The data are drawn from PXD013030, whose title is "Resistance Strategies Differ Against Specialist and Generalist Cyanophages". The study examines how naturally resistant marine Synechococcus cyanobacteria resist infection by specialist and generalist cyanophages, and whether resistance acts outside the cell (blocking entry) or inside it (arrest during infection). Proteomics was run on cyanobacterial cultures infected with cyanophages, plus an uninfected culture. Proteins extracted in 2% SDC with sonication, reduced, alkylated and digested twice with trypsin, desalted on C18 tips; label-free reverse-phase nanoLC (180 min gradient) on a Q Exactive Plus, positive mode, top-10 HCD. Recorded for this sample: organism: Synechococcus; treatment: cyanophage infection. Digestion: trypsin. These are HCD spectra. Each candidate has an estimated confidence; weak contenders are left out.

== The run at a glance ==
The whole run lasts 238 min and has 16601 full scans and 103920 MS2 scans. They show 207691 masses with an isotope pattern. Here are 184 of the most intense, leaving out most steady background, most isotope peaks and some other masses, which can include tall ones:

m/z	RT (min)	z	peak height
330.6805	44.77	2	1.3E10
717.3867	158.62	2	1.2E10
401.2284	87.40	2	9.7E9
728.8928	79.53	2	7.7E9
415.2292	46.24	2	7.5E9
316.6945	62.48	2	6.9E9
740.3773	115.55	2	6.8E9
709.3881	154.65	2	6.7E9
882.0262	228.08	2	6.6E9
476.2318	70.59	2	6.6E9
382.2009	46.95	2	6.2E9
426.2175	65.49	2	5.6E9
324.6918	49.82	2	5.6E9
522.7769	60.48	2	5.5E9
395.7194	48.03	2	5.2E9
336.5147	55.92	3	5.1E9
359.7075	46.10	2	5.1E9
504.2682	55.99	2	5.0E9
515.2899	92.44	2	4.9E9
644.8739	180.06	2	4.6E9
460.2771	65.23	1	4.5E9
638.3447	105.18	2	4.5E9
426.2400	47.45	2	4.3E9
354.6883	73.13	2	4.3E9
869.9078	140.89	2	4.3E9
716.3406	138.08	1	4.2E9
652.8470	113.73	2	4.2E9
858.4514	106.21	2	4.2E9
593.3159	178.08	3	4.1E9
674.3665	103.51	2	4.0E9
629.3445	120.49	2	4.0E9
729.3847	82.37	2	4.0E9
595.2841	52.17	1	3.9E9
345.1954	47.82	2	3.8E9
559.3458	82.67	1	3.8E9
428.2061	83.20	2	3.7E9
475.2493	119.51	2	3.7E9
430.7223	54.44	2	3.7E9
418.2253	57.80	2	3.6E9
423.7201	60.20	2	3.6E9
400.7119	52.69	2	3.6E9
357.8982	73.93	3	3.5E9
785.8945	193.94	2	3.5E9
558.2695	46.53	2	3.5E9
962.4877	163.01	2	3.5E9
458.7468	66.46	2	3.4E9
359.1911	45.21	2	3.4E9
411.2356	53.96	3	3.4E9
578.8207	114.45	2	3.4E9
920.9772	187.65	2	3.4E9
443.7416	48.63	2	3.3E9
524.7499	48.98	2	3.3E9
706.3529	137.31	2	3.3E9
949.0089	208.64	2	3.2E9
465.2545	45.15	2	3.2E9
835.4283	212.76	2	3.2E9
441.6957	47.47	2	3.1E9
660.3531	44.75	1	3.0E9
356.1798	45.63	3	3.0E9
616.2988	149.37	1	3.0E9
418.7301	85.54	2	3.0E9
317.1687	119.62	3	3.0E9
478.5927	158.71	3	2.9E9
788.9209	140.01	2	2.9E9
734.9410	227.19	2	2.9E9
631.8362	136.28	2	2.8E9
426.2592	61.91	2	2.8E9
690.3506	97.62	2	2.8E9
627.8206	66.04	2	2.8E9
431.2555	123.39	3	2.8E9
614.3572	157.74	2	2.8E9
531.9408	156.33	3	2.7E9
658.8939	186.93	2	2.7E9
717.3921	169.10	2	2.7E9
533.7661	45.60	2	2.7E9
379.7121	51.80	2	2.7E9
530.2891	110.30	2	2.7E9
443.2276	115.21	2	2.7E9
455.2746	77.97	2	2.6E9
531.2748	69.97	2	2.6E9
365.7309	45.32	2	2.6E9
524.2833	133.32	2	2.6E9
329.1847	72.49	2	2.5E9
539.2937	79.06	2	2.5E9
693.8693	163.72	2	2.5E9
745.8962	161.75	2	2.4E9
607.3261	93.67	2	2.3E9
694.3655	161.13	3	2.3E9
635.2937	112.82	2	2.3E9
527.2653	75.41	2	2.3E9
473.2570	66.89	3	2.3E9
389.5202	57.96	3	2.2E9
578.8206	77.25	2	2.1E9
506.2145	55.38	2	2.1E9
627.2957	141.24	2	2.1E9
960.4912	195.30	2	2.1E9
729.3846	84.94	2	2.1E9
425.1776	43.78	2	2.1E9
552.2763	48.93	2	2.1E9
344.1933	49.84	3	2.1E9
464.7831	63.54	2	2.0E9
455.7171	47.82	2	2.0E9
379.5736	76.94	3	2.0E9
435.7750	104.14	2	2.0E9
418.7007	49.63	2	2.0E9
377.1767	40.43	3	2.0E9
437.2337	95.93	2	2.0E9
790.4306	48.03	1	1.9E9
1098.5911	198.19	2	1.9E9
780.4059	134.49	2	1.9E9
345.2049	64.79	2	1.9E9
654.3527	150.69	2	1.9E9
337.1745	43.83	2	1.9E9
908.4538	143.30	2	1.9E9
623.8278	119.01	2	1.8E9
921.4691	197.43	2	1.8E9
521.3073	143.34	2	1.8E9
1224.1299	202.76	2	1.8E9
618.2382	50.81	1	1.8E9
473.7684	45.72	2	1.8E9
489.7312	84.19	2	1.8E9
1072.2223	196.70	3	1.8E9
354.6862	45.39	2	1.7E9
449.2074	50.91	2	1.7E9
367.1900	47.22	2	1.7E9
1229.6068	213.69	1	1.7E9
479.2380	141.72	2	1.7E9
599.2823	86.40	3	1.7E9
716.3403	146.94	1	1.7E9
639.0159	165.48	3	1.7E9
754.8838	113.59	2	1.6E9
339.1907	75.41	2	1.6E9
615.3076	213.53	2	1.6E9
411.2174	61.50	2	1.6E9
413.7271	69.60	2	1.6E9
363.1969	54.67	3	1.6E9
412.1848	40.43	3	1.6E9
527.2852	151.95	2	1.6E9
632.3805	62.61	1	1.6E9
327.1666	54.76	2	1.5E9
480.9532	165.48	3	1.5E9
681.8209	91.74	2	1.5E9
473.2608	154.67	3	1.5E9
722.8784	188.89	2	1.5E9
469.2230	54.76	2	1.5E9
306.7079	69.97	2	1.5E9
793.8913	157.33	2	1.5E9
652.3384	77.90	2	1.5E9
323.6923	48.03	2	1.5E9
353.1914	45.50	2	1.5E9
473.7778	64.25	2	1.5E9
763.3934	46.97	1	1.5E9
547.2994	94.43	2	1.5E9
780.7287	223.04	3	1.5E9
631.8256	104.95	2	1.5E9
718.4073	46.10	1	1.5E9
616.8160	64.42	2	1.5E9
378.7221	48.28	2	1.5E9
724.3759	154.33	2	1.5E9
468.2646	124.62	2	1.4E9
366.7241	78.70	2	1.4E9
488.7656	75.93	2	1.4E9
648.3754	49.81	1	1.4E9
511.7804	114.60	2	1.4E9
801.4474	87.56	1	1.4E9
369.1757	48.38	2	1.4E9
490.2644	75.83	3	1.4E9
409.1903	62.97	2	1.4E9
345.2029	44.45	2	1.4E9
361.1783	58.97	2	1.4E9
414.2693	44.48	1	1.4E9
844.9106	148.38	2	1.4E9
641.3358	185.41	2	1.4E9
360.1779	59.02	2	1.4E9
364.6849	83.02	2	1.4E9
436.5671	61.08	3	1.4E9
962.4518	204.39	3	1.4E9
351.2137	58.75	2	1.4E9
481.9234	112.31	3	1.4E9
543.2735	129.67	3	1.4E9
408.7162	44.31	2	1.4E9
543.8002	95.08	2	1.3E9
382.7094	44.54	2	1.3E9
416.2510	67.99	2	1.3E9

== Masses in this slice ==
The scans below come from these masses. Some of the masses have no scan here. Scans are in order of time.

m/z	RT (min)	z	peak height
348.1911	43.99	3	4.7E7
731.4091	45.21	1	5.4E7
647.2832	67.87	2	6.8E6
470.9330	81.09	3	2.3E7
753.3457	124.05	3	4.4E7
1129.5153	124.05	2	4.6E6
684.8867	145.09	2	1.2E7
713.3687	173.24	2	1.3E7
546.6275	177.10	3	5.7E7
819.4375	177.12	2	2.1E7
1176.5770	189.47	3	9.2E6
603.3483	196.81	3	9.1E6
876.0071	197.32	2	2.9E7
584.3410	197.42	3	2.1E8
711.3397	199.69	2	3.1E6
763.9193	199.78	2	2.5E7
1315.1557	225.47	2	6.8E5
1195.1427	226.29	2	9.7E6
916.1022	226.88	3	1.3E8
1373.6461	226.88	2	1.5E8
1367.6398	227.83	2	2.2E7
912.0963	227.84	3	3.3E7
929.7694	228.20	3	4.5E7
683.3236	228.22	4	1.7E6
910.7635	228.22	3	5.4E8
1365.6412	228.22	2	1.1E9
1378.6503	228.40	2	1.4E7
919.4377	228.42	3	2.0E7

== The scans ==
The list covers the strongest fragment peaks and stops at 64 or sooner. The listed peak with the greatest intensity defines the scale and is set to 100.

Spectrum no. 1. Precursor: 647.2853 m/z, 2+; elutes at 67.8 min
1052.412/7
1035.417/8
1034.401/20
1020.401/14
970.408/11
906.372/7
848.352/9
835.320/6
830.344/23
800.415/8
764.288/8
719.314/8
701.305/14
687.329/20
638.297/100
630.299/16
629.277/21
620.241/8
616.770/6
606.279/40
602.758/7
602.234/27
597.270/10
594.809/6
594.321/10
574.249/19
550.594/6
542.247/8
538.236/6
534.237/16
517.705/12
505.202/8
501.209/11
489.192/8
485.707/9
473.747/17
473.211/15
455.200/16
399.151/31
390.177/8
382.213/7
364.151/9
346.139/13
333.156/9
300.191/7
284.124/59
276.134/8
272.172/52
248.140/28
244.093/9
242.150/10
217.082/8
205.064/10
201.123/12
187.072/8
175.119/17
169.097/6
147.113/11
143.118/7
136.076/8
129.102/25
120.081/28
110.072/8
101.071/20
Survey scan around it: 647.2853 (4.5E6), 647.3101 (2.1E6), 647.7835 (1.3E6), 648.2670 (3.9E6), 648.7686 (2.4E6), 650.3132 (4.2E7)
Ions assigned: -
Putative peptide: not identified

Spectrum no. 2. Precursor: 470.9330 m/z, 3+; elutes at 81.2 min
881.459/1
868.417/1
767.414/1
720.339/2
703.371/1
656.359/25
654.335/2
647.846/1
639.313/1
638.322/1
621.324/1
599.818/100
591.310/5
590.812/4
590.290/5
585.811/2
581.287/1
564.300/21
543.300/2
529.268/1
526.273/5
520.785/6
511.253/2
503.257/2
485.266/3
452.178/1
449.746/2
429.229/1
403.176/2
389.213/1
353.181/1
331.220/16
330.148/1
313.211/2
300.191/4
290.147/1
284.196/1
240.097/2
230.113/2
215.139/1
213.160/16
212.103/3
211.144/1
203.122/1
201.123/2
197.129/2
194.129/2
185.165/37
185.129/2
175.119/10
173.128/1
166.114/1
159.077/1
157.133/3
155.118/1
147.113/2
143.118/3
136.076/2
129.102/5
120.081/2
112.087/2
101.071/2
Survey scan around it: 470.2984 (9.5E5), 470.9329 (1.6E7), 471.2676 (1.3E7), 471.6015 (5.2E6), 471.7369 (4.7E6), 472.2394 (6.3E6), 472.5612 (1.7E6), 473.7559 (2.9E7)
Ions assigned: 175.12 y1 +R; 331.22 y2 +R; 166.11 y2++; 543.30 y4 +PD; 449.75 y7++ +NLQ; 485.27 y8++ +A; 520.79 y9++ +A; 564.30 y10++ +S; 599.82 y11++ +A; 656.36 y12++ +L; 213.16 b2 +VL; 284.20 b3 +A; 313.21 y2-H2O; 526.27 y4-NH3; 654.34 y5-NH3; 767.41 y6-NH3; 881.46 y7-NH3; 590.81 y11-H2O++; 591.31 y11-NH3++; 647.85 y12-NH3++; 185.17 a2; 157.13 internal LA-CO; 159.08 internal AS; 185.13 internal LA; 212.10 internal ASA-H2O; 230.11 internal ASA; 101.07 imm(Q); 112.09 imm(R-NH3)
Putative peptide: VLASAANLQPDRR - 99%

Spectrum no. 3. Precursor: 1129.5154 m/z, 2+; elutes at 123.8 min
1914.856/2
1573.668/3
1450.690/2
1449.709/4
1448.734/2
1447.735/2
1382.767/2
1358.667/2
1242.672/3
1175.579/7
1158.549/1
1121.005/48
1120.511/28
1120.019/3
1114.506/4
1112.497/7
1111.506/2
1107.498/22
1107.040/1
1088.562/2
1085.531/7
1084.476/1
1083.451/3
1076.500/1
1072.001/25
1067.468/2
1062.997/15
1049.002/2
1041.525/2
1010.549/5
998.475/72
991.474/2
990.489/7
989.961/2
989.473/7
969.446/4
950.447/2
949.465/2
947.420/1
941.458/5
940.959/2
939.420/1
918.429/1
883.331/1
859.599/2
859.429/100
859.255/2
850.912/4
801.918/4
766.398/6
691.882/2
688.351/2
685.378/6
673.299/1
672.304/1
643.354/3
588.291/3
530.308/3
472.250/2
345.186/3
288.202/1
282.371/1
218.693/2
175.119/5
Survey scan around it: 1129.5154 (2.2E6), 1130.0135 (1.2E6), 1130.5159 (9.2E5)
Ions assigned: 883.33 y8; 1083.45 y10 +SL; 1573.67 y14; 345.19 b3 +RST; 685.38 b6 +PSR; 1175.58 b10; 588.29 b10++; 688.35 b12++ +SL; 766.40 b14++ +GV; 801.92 b15++ +A; 859.43 b16++ +D; 940.96 b17++ +Y; 998.48 b18++ +D; 1063.00 b19++ +E; 1158.55 b10-NH3; 1358.67 b12-NH3; 850.91 b16-NH3++; 989.47 b18-H2O++; 989.96 b18-NH3++; 1120.51 p-H2O++; 1121.01 p-NH3++
Putative peptide: RSTPSRPTYESLGVADYDED - 99%

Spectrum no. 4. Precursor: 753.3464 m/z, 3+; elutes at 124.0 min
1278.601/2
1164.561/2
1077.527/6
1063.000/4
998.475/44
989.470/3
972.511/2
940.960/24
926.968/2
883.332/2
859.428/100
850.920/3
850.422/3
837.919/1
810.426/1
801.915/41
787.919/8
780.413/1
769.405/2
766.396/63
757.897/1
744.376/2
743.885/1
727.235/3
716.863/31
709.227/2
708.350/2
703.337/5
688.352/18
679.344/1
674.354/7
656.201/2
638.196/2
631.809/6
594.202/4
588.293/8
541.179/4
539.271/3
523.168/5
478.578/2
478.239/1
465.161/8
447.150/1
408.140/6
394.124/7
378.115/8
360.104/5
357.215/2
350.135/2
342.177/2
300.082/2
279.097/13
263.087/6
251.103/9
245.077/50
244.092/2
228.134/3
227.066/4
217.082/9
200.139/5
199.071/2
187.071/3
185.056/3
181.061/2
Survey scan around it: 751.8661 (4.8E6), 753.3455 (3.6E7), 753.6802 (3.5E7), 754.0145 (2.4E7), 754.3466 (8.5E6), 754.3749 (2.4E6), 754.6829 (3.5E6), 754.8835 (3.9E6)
The same neutral mass as scan 3, in a different charge state and at about the same time. Recurring here: that scan's b12++, b14++, b15++, b16++, b17++, b18++, b19++ and y8.
Ions assigned: 263.09 y2 +ED; 378.12 y3 +D; 541.18 y4 +Y; 656.20 y5 +D; 727.24 y6 +A; 883.33 y8 +GV; 588.29 b10++; 631.81 b11++ +S; 688.35 b12++ +L; 716.86 b13++ +G; 766.40 b14++ +V; 801.92 b15++ +A; 859.43 b16++ +D; 940.96 b17++ +Y; 998.48 b18++ +D; 1063.00 b19++ +E; 245.08 y2-H2O; 360.10 y3-H2O; 523.17 y4-H2O; 638.20 y5-H2O; 709.23 y6-H2O; 679.34 b12-H2O++; 708.35 b13-NH3++; 850.42 b16-H2O++; 850.92 b16-NH3++; 989.47 b18-H2O++; 187.07 internal AD; 199.07 internal ES-H2O; 217.08 internal ES; 228.13 internal GVA; 251.10 internal DY-CO; 279.10 internal DY; 350.14 internal ADY; 357.22 internal SLGV; 394.12 internal DYD; 408.14 internal YDE; 465.16 internal ADYD
Putative peptide: RSTPSRPTYESLGVADYDED - 99%

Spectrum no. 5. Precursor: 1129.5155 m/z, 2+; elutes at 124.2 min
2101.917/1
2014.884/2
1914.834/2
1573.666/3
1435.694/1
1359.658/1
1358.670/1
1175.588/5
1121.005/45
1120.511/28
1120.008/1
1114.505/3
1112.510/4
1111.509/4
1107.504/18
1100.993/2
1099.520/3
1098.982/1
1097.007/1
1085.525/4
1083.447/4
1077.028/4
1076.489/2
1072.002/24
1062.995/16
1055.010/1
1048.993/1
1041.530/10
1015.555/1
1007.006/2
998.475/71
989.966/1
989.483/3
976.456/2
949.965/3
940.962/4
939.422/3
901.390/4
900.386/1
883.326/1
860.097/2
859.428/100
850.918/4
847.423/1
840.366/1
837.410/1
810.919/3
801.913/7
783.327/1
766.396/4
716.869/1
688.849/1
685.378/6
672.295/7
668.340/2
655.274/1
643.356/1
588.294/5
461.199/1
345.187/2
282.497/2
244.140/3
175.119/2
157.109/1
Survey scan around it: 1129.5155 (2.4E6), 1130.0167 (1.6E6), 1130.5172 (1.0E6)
The same precursor as scan 3 and at about the same time. The peaks in common include that scan's b15++, b16++, b17++, b18++, b19++, y8, y10 and y14.
Ions assigned: 883.33 y8; 1083.45 y10 +SL; 1573.67 y14; 2014.88 y18; 2101.92 y19 +S; 244.14 b2 +RS; 345.19 b3 +T; 685.38 b6 +PSR; 1175.59 b10; 588.29 b10++; 716.87 b13++ +SLG; 766.40 b14++ +V; 801.91 b15++ +A; 859.43 b16++ +D; 940.96 b17++ +Y; 998.48 b18++ +D; 1063.00 b19++ +E; 900.39 y16-NH3++; 668.34 b6-NH3; 1358.67 b12-NH3; 850.92 b16-NH3++; 989.97 b18-NH3++; 1120.51 p-H2O++; 1121.01 p-NH3++
Putative peptide: RSTPSRPTYESLGVADYDED - 99%

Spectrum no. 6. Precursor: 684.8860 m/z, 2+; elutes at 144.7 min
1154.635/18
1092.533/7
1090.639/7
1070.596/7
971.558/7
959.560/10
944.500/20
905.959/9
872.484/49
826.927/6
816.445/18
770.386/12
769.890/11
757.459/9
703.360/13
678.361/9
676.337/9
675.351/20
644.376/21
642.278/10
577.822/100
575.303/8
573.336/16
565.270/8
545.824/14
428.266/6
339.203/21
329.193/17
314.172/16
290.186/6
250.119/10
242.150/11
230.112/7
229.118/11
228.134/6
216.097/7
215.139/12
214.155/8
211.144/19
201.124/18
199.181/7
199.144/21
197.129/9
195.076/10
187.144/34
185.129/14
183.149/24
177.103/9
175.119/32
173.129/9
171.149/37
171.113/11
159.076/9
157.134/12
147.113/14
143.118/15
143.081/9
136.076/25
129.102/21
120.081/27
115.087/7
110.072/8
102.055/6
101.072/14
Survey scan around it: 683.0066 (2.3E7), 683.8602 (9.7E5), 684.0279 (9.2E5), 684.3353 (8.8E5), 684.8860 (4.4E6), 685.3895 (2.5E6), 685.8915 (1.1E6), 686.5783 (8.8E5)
Ions assigned: 175.12 y1 +R; 329.19 y3 +GP; 428.27 y4 +V; 575.30 y5 +M(+15.99); 703.36 y6 +Q; 816.45 y7 +L; 944.50 y8 +Q; 1154.64 y10 +PL; 577.82 y10++; 215.14 b2 +TL; 1090.64 y10-CH4SO; 545.82 y10-CH4SO++; 197.13 b2-H2O; 187.14 a2; 339.20 internal PLQ; 101.07 imm(Q)
Putative peptide: TLPLQLQM(+15.99)VGPR - 99%

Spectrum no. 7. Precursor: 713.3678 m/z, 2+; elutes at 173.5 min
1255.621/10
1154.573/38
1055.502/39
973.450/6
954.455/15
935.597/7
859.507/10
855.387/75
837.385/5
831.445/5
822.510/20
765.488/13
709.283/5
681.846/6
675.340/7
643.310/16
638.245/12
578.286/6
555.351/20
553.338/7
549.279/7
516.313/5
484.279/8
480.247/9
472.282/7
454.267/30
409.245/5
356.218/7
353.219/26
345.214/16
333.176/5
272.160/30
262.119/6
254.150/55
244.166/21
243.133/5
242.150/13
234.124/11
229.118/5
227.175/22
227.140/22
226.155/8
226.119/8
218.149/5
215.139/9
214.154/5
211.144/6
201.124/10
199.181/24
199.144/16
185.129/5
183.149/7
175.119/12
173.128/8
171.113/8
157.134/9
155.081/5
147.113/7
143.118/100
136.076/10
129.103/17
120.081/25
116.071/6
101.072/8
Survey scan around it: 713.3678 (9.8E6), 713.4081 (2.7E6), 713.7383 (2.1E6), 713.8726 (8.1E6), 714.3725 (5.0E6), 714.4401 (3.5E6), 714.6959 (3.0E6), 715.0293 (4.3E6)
Ions assigned: -
Putative peptide: no confident match

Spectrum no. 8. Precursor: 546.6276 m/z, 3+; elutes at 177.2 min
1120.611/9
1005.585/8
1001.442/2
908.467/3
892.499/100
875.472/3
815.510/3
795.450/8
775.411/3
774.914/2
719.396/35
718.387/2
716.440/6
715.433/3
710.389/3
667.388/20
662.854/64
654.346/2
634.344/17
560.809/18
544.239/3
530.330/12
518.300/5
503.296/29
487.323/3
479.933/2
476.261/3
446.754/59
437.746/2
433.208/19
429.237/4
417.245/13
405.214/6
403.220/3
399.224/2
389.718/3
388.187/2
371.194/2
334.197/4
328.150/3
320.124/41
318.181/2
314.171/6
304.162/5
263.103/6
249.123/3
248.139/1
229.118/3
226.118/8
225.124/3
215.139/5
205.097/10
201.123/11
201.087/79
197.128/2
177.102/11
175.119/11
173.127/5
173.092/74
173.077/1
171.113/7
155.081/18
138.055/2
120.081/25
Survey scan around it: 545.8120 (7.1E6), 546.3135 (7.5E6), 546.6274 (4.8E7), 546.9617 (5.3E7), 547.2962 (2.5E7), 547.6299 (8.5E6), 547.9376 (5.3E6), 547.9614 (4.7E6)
Ions assigned: 175.12 y1 +R; 304.16 y2 +E; 417.25 y3 +L; 530.33 y4 +I; 667.39 y5 +H; 334.20 y5++; 795.45 y6 +Q; 892.50 y7 +P; 446.75 y7++; 1005.59 y8 +L; 503.30 y8++; 1120.61 y9 +D; 560.81 y9++; 634.34 y10++ +F; 662.85 y11++ +G; 719.40 y12++ +L; 479.93 y12+++; 201.09 b2 +AE; 314.17 b3 +L; 371.19 b4 +G; 389.72 y6-NH3++; 875.47 y7-NH3; 437.75 y7-H2O++; 654.35 y11-NH3++; 710.39 y12-H2O++; 774.91 y13-H2O++; 775.41 y13-NH3++; 173.09 a2; 171.11 internal LG; 177.10 internal GF-CO; 201.12 internal DL-CO; 205.10 internal GF; 226.12 internal PQ; 229.12 internal DL; 263.10 internal FD; 318.18 internal LGF; 320.12 internal GFD; 433.21 internal LGFD; 476.26 internal LPQH; 718.39 internal PQHILE; 120.08 imm(F)
Putative peptide: AELGFDLPQHILER - 99%

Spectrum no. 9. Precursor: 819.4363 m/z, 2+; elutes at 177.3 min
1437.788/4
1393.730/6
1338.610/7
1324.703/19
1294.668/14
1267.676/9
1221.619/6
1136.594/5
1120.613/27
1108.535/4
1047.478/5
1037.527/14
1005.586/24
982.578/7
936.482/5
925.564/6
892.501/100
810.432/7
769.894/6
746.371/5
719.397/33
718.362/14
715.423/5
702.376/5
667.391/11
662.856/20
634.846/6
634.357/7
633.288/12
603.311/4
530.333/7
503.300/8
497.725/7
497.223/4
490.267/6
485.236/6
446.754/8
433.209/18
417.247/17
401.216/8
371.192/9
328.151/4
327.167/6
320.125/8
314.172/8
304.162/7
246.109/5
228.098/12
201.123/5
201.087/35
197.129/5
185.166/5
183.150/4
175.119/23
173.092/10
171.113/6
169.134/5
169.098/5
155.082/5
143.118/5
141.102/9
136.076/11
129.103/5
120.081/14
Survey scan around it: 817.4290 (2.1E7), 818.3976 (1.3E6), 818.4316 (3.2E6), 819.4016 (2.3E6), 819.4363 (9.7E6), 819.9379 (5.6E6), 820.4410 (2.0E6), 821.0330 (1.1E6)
Same neutral mass as scan 8, at another charge and at about the same time. The peaks in common include scan 8's y5, y7, y7++, y8, y8++, y9, y11++ and y12++.
Ions assigned: 175.12 y1 +R; 304.16 y2 +E; 417.25 y3 +L; 530.33 y4 +I; 667.39 y5 +H; 892.50 y7 +PQ; 446.75 y7++; 1005.59 y8 +L; 503.30 y8++; 1120.61 y9 +D; 1267.68 y10 +F; 1324.70 y11 +G; 662.86 y11++; 1437.79 y12 +L; 719.40 y12++; 201.09 b2 +AE; 314.17 b3 +L; 371.19 b4 +G; 633.29 b6 +FD; 746.37 b7 +L; 1108.54 b10 +PQH; 1221.62 b11 +I; 173.09 a2; 810.43 p-H2O++; 143.12 internal LG-CO; 171.11 internal LG; 320.13 internal GFD; 433.21 internal LGFD; 120.08 imm(F)
Putative peptide: AELGFDLPQHILER - 99%

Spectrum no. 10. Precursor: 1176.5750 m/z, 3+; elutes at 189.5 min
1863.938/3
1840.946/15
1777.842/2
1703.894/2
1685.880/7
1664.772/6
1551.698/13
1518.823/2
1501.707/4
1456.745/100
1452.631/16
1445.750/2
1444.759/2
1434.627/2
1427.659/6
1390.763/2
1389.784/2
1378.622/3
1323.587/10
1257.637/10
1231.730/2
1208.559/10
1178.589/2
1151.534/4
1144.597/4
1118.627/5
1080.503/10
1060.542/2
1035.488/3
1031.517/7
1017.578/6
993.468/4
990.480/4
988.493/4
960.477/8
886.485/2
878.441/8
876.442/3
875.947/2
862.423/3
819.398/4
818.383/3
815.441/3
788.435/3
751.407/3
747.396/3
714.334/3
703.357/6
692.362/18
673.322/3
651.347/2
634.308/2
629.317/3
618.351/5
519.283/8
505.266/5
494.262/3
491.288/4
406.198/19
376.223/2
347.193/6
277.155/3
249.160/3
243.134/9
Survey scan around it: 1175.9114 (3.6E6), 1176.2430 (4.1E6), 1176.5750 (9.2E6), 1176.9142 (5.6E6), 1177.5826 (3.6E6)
Ions assigned: 703.36 y6; 818.38 y7 +D; 988.49 y9 +GL; 1257.64 y12 +PTA; 629.32 y12++; 1501.71 y14 +DE; 1664.77 y15 +Y; 1777.84 y16 +L; 1427.66 b13; 714.33 b13++; 819.40 b15++ +PL; 875.95 b16++ +L; 1863.94 b17 +L; 876.44 b16++ isotope
Putative peptide: ALIDNPQRGDEAM(+15.99)PLLLYDEPTAGLDPVAC(+57.02)TR - 90%

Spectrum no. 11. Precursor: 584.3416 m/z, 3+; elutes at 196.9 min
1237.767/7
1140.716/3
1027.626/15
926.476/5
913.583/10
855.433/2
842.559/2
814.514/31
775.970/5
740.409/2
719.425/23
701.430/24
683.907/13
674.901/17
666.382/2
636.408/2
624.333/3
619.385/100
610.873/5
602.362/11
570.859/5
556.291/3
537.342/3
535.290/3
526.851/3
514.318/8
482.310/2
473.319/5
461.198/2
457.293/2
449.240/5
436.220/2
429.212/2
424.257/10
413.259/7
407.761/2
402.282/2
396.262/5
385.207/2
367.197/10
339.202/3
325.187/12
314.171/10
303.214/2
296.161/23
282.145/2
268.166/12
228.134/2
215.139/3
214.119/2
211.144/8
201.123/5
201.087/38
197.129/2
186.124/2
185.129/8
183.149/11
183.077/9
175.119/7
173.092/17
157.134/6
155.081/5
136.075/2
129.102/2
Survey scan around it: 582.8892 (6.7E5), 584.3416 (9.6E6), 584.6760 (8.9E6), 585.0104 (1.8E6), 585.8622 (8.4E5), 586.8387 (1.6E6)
Ions assigned: 175.12 y1 +R; 303.21 y2 +K; 402.28 y3 +V; 473.32 y4 +A; 602.36 y5 +E; 701.43 y6 +V; 814.51 y7 +I; 407.76 y7++; 913.58 y8 +V; 457.29 y8++; 1027.63 y9 +N; 514.32 y9++; 1140.72 y10 +L; 570.86 y10++; 1237.77 y11 +P; 619.39 y11++; 683.91 y12++ +E; 719.43 y13++ +A; 775.97 y14++ +I; 201.09 b2 +EA; 314.17 b3 +I; 385.21 b4 +A; 610.87 y11-NH3++; 674.90 y12-H2O++; 183.08 b2-H2O; 296.16 b3-H2O; 367.20 b4-H2O; 173.09 a2; 157.13 internal AI-CO; 183.15 internal PL-CO; 185.13 internal AI; 186.12 internal NV-CO; 211.14 internal PL; 214.12 internal NV; 228.13 internal LN; 325.19 internal PLN; 424.26 internal PLNV; 537.34 internal PLNVI; 636.41 internal PLNVIV
Putative peptide: EAIAEPLNVIVEAVKR - 99%

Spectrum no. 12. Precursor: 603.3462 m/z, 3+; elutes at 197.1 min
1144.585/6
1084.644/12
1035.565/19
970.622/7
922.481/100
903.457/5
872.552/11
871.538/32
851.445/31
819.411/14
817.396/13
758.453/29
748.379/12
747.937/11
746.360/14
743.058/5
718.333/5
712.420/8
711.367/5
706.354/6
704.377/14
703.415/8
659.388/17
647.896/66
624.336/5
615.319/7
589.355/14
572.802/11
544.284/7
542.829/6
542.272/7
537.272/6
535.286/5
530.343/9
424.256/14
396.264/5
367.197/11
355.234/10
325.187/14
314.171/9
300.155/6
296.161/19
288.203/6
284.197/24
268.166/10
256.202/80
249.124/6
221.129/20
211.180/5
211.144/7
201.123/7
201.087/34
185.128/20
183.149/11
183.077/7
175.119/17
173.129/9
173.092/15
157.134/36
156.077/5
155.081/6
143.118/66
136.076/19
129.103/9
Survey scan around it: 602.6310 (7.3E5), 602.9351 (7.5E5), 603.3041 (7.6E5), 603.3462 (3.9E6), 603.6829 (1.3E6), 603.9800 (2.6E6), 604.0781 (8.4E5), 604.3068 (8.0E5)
Relative to scan 11, this peptide measures about 57.01 Da heavier. Recurring here: scan 11's b2, b3 and y1. Shifted by that mass: that scan's y4 to 530.34, y5 to 659.39, y6 to 758.45, y7 to 871.54, y9 to 1084.64.
Ions assigned: 175.12 y1 +R; 530.34 y4 +AVK(+57.02); 659.39 y5 +E; 758.45 y6 +V; 871.54 y7 +I; 1084.64 y9 +NV; 542.83 y9++; 647.90 y11++ +PL; 712.42 y12++ +E; 747.94 y13++ +A; 201.09 b2 +EA; 314.17 b3 +I; 703.42 y12-H2O++; 183.08 b2-H2O; 296.16 b3-H2O; 367.20 b4-H2O; 173.09 a2; 300.16 internal VEA; 325.19 internal PLN; 424.26 internal PLNV
Putative peptide: EAIAEPLNVIVEAVK(+57.02)R - 70%; alternatively another sequence or form - 30%

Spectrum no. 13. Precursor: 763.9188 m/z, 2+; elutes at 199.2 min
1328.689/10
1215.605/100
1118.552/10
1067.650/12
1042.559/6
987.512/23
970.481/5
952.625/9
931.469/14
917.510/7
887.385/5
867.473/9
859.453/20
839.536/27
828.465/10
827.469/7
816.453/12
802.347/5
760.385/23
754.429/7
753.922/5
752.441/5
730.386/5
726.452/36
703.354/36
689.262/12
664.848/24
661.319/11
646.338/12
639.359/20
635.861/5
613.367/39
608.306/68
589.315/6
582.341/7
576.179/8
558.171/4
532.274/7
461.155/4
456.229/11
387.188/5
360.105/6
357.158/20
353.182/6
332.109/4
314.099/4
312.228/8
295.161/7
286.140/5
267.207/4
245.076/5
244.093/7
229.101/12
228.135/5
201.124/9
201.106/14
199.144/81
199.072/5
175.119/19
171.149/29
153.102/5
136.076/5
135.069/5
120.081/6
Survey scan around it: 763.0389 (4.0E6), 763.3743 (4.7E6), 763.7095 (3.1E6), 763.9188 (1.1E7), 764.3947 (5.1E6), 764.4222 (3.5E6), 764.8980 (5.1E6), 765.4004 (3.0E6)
Ions assigned: 175.12 y1 +R; 532.27 y4 +EID; 661.32 y5 +E; 760.39 y6 +V; 859.45 y7 +V; 987.51 y8 +Q; 1118.55 y9 +M; 1215.61 y10 +P; 608.31 y10++; 1328.69 y11 +I; 664.85 y11++; 199.14 b2 +VV; 312.23 b3 +I; 970.48 y8-NH3; 171.15 a2; 201.11 internal PM-CO; 228.14 internal QV; 229.10 internal PM; 357.16 internal PMQ; 456.23 internal PMQV
Putative peptide: VVIPMQVVEEIDR - 99%
Looks chimeric with: DTDEDLILPVLER, 2+, precursor 764.40. Ions: 332.11 b3; 461.16 b4; 576.18 b5; 613.37 y5; 689.26 b6; 726.45 y6; 802.35 b7; 839.54 y7; 952.63 y8; 1067.65 y9

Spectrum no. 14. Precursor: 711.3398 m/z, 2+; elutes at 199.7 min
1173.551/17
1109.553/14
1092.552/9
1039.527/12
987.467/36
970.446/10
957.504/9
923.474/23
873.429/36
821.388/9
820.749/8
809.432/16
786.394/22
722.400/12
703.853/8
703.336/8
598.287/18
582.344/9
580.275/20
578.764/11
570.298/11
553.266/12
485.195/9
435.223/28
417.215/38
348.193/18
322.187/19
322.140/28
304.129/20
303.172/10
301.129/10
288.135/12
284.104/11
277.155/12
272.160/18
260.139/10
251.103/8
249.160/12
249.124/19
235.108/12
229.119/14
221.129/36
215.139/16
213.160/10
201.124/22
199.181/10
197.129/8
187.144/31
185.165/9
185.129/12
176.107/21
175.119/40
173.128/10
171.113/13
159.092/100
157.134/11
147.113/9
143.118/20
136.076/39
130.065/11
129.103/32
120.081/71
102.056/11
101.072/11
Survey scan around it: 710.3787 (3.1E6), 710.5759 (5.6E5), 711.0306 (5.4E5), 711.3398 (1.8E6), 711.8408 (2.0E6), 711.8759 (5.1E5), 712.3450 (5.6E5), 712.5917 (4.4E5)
Ions assigned: 175.12 y1 +R; 322.19 y2 +F; 582.34 y4 +FL; 786.39 y6 +GM(+15.99); 873.43 y7 +S; 987.47 y8 +N; 1173.55 y9 +W; 249.12 b2 +FT; 722.40 y6-CH4SO; 809.43 y7-CH4SO; 923.47 y8-CH4SO; 970.45 y8-NH3; 1109.55 y9-CH4SO; 578.76 y9-NH3++; 221.13 a2; 120.08 imm(F); 159.09 imm(W)
Putative peptide: FTWNSGM(+15.99)FLFR - 99%

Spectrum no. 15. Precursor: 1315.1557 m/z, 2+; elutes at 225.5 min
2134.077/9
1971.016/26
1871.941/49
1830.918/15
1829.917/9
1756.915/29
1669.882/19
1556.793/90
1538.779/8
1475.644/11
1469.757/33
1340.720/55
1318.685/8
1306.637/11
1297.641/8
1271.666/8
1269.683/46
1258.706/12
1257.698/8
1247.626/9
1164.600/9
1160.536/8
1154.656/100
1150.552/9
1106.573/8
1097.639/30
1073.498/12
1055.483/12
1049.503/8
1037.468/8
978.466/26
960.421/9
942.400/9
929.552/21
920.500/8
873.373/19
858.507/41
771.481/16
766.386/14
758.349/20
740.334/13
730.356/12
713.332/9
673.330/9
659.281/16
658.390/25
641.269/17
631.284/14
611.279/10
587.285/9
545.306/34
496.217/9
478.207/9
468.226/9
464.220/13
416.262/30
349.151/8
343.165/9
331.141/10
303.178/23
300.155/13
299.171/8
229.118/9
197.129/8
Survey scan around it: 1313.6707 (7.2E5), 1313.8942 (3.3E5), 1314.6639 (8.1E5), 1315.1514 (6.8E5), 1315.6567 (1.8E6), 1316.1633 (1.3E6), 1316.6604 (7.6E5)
Ions assigned: 303.18 y2 +QR; 416.26 y3 +L; 545.31 y4 +E; 658.39 y5 +L; 771.48 y6 +L; 858.51 y7 +S; 929.55 y8 +A; 1097.64 y10 +PA; 1154.66 y11 +G; 1269.68 y12 +D; 1340.72 y13 +A; 1469.76 y14 +E; 1556.79 y15 +S; 1669.88 y16 +L; 1756.92 y17 +S; 1871.94 y18 +D; 1971.02 y19 +V; 2134.08 y20 +Y; 349.15 b4; 496.22 b5 +F; 659.28 b6 +Y; 758.35 b7 +V; 873.37 b8 +D; 960.42 b9 +S; 1073.50 b10 +L; 1160.54 b11 +S; 1475.64 b14 +EAD; 1538.78 y15-H2O; 331.14 b4-H2O; 478.21 b5-H2O; 641.27 b6-H2O; 740.33 b7-H2O; 942.40 b9-H2O; 1055.48 b10-H2O; 468.23 a5; 730.36 a7; 1306.64 p-NH3++
Putative peptide: FGGSFYVDSLSEADGPAASLLELQR - 90%

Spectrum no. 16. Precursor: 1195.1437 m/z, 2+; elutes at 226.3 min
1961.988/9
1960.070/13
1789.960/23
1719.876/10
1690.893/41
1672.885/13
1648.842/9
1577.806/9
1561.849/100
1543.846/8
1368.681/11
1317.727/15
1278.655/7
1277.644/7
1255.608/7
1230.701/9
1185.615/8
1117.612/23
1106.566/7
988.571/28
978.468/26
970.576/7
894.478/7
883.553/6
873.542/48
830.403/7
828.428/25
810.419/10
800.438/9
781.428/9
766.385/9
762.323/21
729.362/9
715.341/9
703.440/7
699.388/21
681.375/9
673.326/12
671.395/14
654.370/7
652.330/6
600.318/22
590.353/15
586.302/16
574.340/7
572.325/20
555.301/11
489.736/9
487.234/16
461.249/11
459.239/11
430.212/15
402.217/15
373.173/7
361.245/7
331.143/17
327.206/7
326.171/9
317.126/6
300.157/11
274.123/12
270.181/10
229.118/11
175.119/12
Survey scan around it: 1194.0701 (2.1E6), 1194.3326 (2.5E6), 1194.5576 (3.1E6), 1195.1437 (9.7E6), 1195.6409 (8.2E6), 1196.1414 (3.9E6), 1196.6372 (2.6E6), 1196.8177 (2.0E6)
Ions assigned: 361.25 y3 +TLK; 590.35 y5 +TQ; 703.44 y6 +L; 873.54 y8 +GL; 988.57 y9 +N(+0.98); 1117.61 y10 +E; 1230.70 y11 +I; 1317.73 y12 +S; 1561.85 y14 +PF; 781.43 y14++; 1690.89 y15 +E; 1789.96 y16 +V; 1960.07 y18 +GL; 274.12 b2 +LC(+57.02); 331.14 b3 +G; 430.21 b4 +V; 487.23 b5 +G; 600.32 b6 +L; 699.39 b7 +V; 828.43 b8 +E; 1543.85 y14-H2O; 1672.89 y15-H2O; 681.38 b7-H2O; 810.42 b8-H2O; 402.22 a4; 459.24 a5; 572.33 a6; 671.40 a7; 800.44 a8; 229.12 internal VE; 270.18 internal VGL; 317.13 internal C(+57.02)GV; 326.17 internal VEP; 327.21 internal GVGL
Putative peptide: LC(+57.02)GVGLVEPFSIEN(+0.98)GLLTQTLK - 99%

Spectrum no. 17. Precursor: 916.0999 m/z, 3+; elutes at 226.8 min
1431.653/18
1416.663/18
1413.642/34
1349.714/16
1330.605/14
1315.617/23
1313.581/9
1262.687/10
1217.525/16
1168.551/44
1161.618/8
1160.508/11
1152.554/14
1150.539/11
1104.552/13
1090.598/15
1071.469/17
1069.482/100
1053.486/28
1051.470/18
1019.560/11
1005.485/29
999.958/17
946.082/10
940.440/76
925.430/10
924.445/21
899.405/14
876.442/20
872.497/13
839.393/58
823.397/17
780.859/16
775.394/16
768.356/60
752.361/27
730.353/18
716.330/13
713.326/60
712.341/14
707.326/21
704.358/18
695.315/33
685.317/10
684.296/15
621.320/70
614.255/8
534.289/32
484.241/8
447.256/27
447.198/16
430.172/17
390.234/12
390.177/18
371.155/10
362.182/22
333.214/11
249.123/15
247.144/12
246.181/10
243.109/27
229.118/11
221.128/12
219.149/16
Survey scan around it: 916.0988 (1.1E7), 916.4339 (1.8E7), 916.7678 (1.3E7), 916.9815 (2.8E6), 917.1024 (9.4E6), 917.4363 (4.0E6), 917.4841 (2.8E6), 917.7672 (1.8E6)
Ions assigned: 246.18 y2 +VK; 333.21 y3 +S; 390.23 y4 +G; 447.26 y5 +G; 534.29 y6 +S; 621.32 y7 +S; 768.36 y8 +M(+15.99); 839.39 y9 +A; 940.44 y10 +T; 1069.48 y11 +E; 1168.55 y12 +V; 1315.62 y13 +F; 1416.66 y14 +T; 1150.54 y22++; 243.11 b3 +AGN; 390.18 b4 +F; 447.20 b5 +G; 730.35 b8 +PSV; 1160.51 b11 +WDE; 1217.53 b12 +G; 1330.61 b13 +L; 1431.65 b14 +T; 704.36 y8-CH4SO; 775.39 y9-CH4SO; 876.44 y10-CH4SO; 1005.49 y11-CH4SO; 1051.47 y11-H2O; 1104.55 y12-CH4SO; 999.96 y19-H2O++; 430.17 b5-NH3; 614.26 b7-NH3; 712.34 b8-H2O; 713.33 b8-NH3; 899.41 b9-NH3; 1313.58 b13-NH3; 1413.64 b14-H2O; 362.18 a4; 219.15 internal FV-CO; 221.13 internal TF-CO; 229.12 internal VE; 247.14 internal FV; 249.12 internal TF
Putative peptide: AGNFGPSVWDEGLTFVETAM(+15.99)SSGGSVK - 90%

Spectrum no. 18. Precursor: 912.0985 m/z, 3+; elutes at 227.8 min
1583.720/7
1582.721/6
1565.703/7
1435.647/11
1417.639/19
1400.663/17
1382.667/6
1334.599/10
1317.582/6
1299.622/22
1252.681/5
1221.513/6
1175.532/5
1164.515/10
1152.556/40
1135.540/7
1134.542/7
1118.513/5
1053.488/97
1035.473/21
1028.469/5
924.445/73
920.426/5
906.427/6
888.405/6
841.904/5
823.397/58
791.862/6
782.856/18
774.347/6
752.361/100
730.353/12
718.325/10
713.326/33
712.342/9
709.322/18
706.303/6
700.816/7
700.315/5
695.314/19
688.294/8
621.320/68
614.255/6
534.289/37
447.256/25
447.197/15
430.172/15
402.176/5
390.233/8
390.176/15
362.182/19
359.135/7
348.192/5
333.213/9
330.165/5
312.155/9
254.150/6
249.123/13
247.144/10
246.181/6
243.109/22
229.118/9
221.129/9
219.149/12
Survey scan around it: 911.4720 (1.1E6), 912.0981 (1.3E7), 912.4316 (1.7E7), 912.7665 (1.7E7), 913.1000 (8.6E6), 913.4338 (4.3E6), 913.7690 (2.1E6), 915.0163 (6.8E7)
Relative to scan 17, this peptide measures about 12.00 Da lighter. Shared peaks include that scan's b5, b8, y2, y3, y4, y5, y6 and y7.
Ions assigned: 246.18 y2 +VK; 333.21 y3 +S; 390.23 y4 +G; 447.26 y5 +G; 534.29 y6 +S; 621.32 y7 +S; 752.36 y8 +M; 823.40 y9 +A; 924.45 y10 +T; 1053.49 y11 +E; 1152.56 y12 +V; 1299.62 y13 +F; 1400.66 y14 +T; 243.11 b3 +AGN; 390.18 b4 +F; 447.20 b5 +G; 730.35 b8 +PSV; 920.43 b9 +W(+3.99); 1221.51 b12 +DEG; 1334.60 b13 +L; 1435.65 b14 +T; 1582.72 b15 +F; 1134.54 y12-H2O; 1135.54 y12-NH3; 1382.67 y14-H2O; 841.90 y17-NH3++; 430.17 b5-NH3; 614.26 b7-NH3; 712.34 b8-H2O; 713.33 b8-NH3; 1317.58 b13-NH3; 1417.64 b14-H2O; 1565.70 b15-NH3; 362.18 a4; 219.15 internal FV-CO; 221.13 internal TF-CO; 229.12 internal VE; 247.14 internal FV; 249.12 internal TF; 312.16 internal VET-H2O; 330.17 internal VET; 348.19 internal TFV; 1583.72 b15 isotope
Putative peptide: AGNFGPSVW(+3.99)DEGLTFVETAMSSGGSVK - 90%

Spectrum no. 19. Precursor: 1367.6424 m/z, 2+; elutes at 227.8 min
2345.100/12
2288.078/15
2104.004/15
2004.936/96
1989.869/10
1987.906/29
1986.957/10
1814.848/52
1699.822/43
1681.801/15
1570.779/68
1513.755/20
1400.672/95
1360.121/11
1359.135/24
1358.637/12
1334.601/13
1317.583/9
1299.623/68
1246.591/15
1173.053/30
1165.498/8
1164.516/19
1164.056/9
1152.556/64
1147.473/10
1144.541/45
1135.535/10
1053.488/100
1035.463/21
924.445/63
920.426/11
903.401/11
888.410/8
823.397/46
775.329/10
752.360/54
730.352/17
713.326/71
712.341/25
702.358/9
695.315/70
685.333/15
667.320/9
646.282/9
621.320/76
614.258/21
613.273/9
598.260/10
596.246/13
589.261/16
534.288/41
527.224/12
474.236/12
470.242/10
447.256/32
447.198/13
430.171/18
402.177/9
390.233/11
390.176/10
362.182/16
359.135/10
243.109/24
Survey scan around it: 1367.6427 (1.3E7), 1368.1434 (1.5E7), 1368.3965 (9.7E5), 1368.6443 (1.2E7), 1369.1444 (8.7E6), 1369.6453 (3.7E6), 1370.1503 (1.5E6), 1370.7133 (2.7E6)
The same neutral mass as scan 18, in a different charge state and at about the same time. Shared peaks include that scan's y7, y8, y9, y10, y11, y12, y13 and y14.
Ions assigned: 390.23 y4; 447.26 y5 +G; 534.29 y6 +S; 621.32 y7 +S; 752.36 y8 +M; 823.40 y9 +A; 924.45 y10 +T; 1053.49 y11 +E; 1152.56 y12 +V; 1299.62 y13 +F; 1400.67 y14 +T; 1513.76 y15 +L; 1570.78 y16 +G; 1699.82 y17 +E; 1814.85 y18 +D; 2004.94 y19 +W(+3.99); 2104.00 y20 +V; 2288.08 y22 +PS; 1144.54 y22++; 2345.10 y23 +G; 1173.05 y23++; 1246.59 y24++ +F; 243.11 b3 +AGN; 390.18 b4 +F; 447.20 b5 +G; 730.35 b8 +PSV; 920.43 b9 +W(+3.99); 1035.46 b10 +D; 1334.60 b13 +EGL; 1135.54 y12-NH3; 1987.91 y19-NH3; 1164.06 y23-H2O++; 430.17 b5-NH3; 527.22 b6-NH3; 613.27 b7-H2O; 614.26 b7-NH3; 712.34 b8-H2O; 713.33 b8-NH3; 903.40 b9-NH3; 1147.47 b11-NH3; 1317.58 b13-NH3; 362.18 a4; 702.36 a8; 1358.64 p-H2O++; 1359.14 p-NH3++; 474.24 internal PSVW(+3.99); 589.26 internal PSVW(+3.99)D
Putative peptide: AGNFGPSVW(+3.99)DEGLTFVETAMSSGGSVK - 90%

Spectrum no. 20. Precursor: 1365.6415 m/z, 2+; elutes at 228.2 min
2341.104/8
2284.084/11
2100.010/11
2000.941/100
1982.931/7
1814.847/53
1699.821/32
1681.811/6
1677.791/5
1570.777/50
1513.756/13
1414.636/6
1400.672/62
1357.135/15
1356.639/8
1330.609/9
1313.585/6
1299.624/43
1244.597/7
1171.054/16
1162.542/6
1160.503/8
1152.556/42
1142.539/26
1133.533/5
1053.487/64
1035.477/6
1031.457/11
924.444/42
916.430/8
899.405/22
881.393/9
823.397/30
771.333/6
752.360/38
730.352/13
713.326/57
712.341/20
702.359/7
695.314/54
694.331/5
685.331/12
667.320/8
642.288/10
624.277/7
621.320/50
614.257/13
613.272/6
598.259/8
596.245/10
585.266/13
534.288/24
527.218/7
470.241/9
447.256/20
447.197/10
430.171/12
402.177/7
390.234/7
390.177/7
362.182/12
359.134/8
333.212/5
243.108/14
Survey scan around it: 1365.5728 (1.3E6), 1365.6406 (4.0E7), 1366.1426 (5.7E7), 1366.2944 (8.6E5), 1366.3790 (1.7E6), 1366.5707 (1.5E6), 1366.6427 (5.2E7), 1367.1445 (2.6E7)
Relative to scan 19, the neutral mass is about 4.00 Da lighter. Shared peaks include that scan's y11, y12, y13, y14, y15, y16, y17 and y18. Moved by the same mass: scan 19's b9 to 916.43, b10 to 1031.46, b13 to 1330.61, y19 to 2000.94, y20 to 2100.01.
Ions assigned: 333.21 y3 +SVK; 390.23 y4 +G; 447.26 y5 +G; 534.29 y6 +S; 621.32 y7 +S; 752.36 y8 +M; 823.40 y9 +A; 924.44 y10 +T; 1053.49 y11 +E; 1152.56 y12 +V; 1299.62 y13 +F; 1400.67 y14 +T; 1513.76 y15 +L; 1570.78 y16 +G; 1699.82 y17 +E; 1814.85 y18 +D; 2000.94 y19 +W; 2100.01 y20 +V; 2284.08 y22 +PS; 1142.54 y22++; 2341.10 y23 +G; 1171.05 y23++; 1244.60 y24++ +F; 243.11 b3 +AGN; 390.18 b4 +F; 447.20 b5 +G; 730.35 b8 +PSV; 916.43 b9 +W; 1031.46 b10 +D; 1160.50 b11 +E; 1330.61 b13 +GL; 1677.79 b16 +TFV; 1035.48 y11-H2O; 1681.81 y17-H2O; 1982.93 y19-H2O; 1133.53 y22-H2O++; 1162.54 y23-NH3++; 430.17 b5-NH3; 613.27 b7-H2O; 614.26 b7-NH3; 712.34 b8-H2O; 713.33 b8-NH3; 899.41 b9-NH3; 1313.59 b13-NH3; 1414.64 b14-NH3; 362.18 a4; 702.36 a8; 1356.64 p-H2O++; 1357.14 p-NH3++; 470.24 internal PSVW; 585.27 internal PSVWD
Putative peptide: AGNFGPSVWDEGLTFVETAMSSGGSVK - 99%

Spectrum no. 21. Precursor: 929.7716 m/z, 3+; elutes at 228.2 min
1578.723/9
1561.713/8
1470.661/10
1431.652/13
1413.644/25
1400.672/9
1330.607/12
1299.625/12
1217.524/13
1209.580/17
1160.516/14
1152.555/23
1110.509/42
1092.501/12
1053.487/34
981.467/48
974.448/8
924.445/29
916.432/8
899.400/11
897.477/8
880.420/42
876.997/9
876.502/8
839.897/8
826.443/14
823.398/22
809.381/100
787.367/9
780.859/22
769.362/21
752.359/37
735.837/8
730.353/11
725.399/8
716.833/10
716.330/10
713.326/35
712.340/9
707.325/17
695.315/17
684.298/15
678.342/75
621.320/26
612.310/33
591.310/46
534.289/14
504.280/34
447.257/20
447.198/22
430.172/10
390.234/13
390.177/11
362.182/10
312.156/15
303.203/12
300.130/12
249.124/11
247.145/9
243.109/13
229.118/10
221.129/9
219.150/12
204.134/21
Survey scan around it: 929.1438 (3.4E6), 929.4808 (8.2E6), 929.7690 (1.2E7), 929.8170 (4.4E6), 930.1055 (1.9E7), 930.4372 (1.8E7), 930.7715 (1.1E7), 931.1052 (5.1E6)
Ions assigned: -
Putative peptide: unknown

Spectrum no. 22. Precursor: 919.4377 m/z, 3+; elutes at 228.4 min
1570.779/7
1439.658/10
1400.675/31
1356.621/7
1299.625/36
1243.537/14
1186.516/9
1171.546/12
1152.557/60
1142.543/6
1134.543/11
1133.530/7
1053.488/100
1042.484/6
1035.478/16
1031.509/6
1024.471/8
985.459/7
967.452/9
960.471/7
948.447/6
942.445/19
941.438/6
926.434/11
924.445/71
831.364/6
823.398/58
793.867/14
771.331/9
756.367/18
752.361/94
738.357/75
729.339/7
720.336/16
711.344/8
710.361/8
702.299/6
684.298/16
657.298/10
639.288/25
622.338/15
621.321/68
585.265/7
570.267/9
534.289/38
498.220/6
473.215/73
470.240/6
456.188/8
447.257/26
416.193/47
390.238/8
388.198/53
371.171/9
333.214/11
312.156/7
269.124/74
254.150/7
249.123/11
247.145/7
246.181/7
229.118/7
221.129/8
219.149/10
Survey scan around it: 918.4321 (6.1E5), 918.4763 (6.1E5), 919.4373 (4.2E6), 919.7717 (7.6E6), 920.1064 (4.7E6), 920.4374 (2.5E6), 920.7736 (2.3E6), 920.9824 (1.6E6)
Relative to scan 20, this peptide measures about 26.02 Da heavier. The peaks in common include that scan's y9, y10, y11, y12, y13, y14, y16 and y22++. Moved by the same mass: scan 20's b3 to 269.12, b4 to 416.19, b5 to 473.22, b8 to 756.37, b9 to 942.45.
Ions assigned: 246.18 y2 +VK; 333.21 y3 +S; 390.24 y4 +G; 447.26 y5 +G; 534.29 y6 +S; 621.32 y7 +S; 752.36 y8 +M; 823.40 y9 +A; 924.45 y10 +T; 1053.49 y11 +E; 1152.56 y12 +V; 1299.63 y13 +F; 1400.68 y14 +T; 1570.78 y16 +GL; 1142.54 y22++; 269.12 b3 +(+26.02)-AGN; 416.19 b4 +F; 473.22 b5 +G; 570.27 b6 +P; 657.30 b7 +S; 756.37 b8 +V; 942.45 b9 +W; 1186.52 b11 +DE; 1243.54 b12 +G; 1356.62 b13 +L; 1035.48 y11-H2O; 1134.54 y12-H2O; 1133.53 y22-H2O++; 456.19 b5-NH3; 639.29 b7-H2O; 738.36 b8-H2O; 1439.66 b14-H2O; 388.20 a4; 219.15 internal FV-CO; 221.13 internal TF-CO; 229.12 internal VE; 247.15 internal FV; 249.12 internal TF; 470.24 internal PSVW; 585.27 internal PSVWD
Putative peptide: (+26.02)-AGNFGPSVWDEGLTFVETAMSSGGSVK - 85%; alternatively another sequence or form - 15%

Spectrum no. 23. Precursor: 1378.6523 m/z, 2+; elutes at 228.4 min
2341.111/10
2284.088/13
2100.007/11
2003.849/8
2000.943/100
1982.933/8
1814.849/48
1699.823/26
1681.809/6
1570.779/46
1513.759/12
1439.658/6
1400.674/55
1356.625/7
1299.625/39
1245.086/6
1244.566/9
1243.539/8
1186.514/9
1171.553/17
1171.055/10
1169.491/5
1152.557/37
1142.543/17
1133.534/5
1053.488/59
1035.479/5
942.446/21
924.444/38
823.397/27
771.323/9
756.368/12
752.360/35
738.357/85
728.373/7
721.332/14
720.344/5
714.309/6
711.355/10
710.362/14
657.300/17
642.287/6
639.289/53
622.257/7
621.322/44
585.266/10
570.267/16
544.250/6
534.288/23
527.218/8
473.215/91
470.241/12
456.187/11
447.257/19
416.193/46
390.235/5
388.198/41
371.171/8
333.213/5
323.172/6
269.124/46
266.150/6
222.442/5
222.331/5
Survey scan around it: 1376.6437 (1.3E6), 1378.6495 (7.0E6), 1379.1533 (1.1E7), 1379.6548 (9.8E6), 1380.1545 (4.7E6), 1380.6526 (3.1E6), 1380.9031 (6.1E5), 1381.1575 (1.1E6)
The same neutral mass as scan 22, at another charge and at about the same time. Shared peaks include scan 22's y9, y10, y11, y12, y13, y14, y16 and y22++.
Ions assigned: 333.21 y3 +SVK; 390.24 y4 +G; 447.26 y5 +G; 534.29 y6 +S; 621.32 y7 +S; 752.36 y8 +M; 823.40 y9 +A; 924.44 y10 +T; 1053.49 y11 +E; 1152.56 y12 +V; 1299.63 y13 +F; 1400.67 y14 +T; 1513.76 y15 +L; 1570.78 y16 +G; 1699.82 y17 +E; 1814.85 y18 +D; 2000.94 y19 +W; 2100.01 y20 +V; 2284.09 y22 +PS; 1142.54 y22++; 2341.11 y23 +G; 1171.06 y23++; 269.12 b3 +(+26.02)-AGN; 416.19 b4 +F; 473.22 b5 +G; 570.27 b6 +P; 657.30 b7 +S; 756.37 b8 +V; 942.45 b9 +W; 1186.51 b11 +DE; 1243.54 b12 +G; 1356.63 b13 +L; 1035.48 y11-H2O; 1681.81 y17-H2O; 1982.93 y19-H2O; 1133.53 y22-H2O++; 456.19 b5-NH3; 639.29 b7-H2O; 738.36 b8-H2O; 1169.49 b11-NH3; 1439.66 b14-H2O; 388.20 a4; 728.37 a8; 470.24 internal PSVW; 585.27 internal PSVWD; 714.31 internal PSVWDE; 1171.55 y23++ isotope
Putative peptide: (+26.02)-AGNFGPSVWDEGLTFVETAMSSGGSVK - 85%; alternatively another sequence or form - 15%

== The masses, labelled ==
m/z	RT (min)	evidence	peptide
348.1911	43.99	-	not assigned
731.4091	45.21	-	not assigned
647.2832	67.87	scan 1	not assigned
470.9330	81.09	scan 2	VLASAANLQPDRR
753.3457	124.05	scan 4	RSTPSRPTYESLGVADYDED
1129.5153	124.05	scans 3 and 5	RSTPSRPTYESLGVADYDED
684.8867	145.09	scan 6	TLPLQLQM(+15.99)VGPR
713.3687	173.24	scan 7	not assigned
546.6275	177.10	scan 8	AELGFDLPQHILER
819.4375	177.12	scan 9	AELGFDLPQHILER
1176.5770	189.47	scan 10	ALIDNPQRGDEAM(+15.99)PLLLYDEPTAGLDPVAC(+57.02)TR
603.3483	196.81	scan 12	EAIAEPLNVIVEAVK(+57.02)R (uncertain)
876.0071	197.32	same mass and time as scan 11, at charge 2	EAIAEPLNVIVEAVKR
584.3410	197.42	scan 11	EAIAEPLNVIVEAVKR
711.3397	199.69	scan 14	FTWNSGM(+15.99)FLFR
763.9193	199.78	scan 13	VVIPMQVVEEIDR
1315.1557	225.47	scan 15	FGGSFYVDSLSEADGPAASLLELQR
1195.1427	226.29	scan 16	LC(+57.02)GVGLVEPFSIEN(+0.98)GLLTQTLK
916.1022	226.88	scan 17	AGNFGPSVWDEGLTFVETAM(+15.99)SSGGSVK
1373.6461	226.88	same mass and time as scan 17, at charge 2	AGNFGPSVWDEGLTFVETAM(+15.99)SSGGSVK
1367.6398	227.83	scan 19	AGNFGPSVW(+3.99)DEGLTFVETAMSSGGSVK
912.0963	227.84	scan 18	AGNFGPSVW(+3.99)DEGLTFVETAMSSGGSVK
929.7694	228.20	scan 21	not assigned
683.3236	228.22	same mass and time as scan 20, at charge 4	AGNFGPSVWDEGLTFVETAMSSGGSVK
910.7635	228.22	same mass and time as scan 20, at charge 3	AGNFGPSVWDEGLTFVETAMSSGGSVK
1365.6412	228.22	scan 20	AGNFGPSVWDEGLTFVETAMSSGGSVK
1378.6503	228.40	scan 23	(+26.02)-AGNFGPSVWDEGLTFVETAMSSGGSVK
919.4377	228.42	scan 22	(+26.02)-AGNFGPSVWDEGLTFVETAMSSGGSVK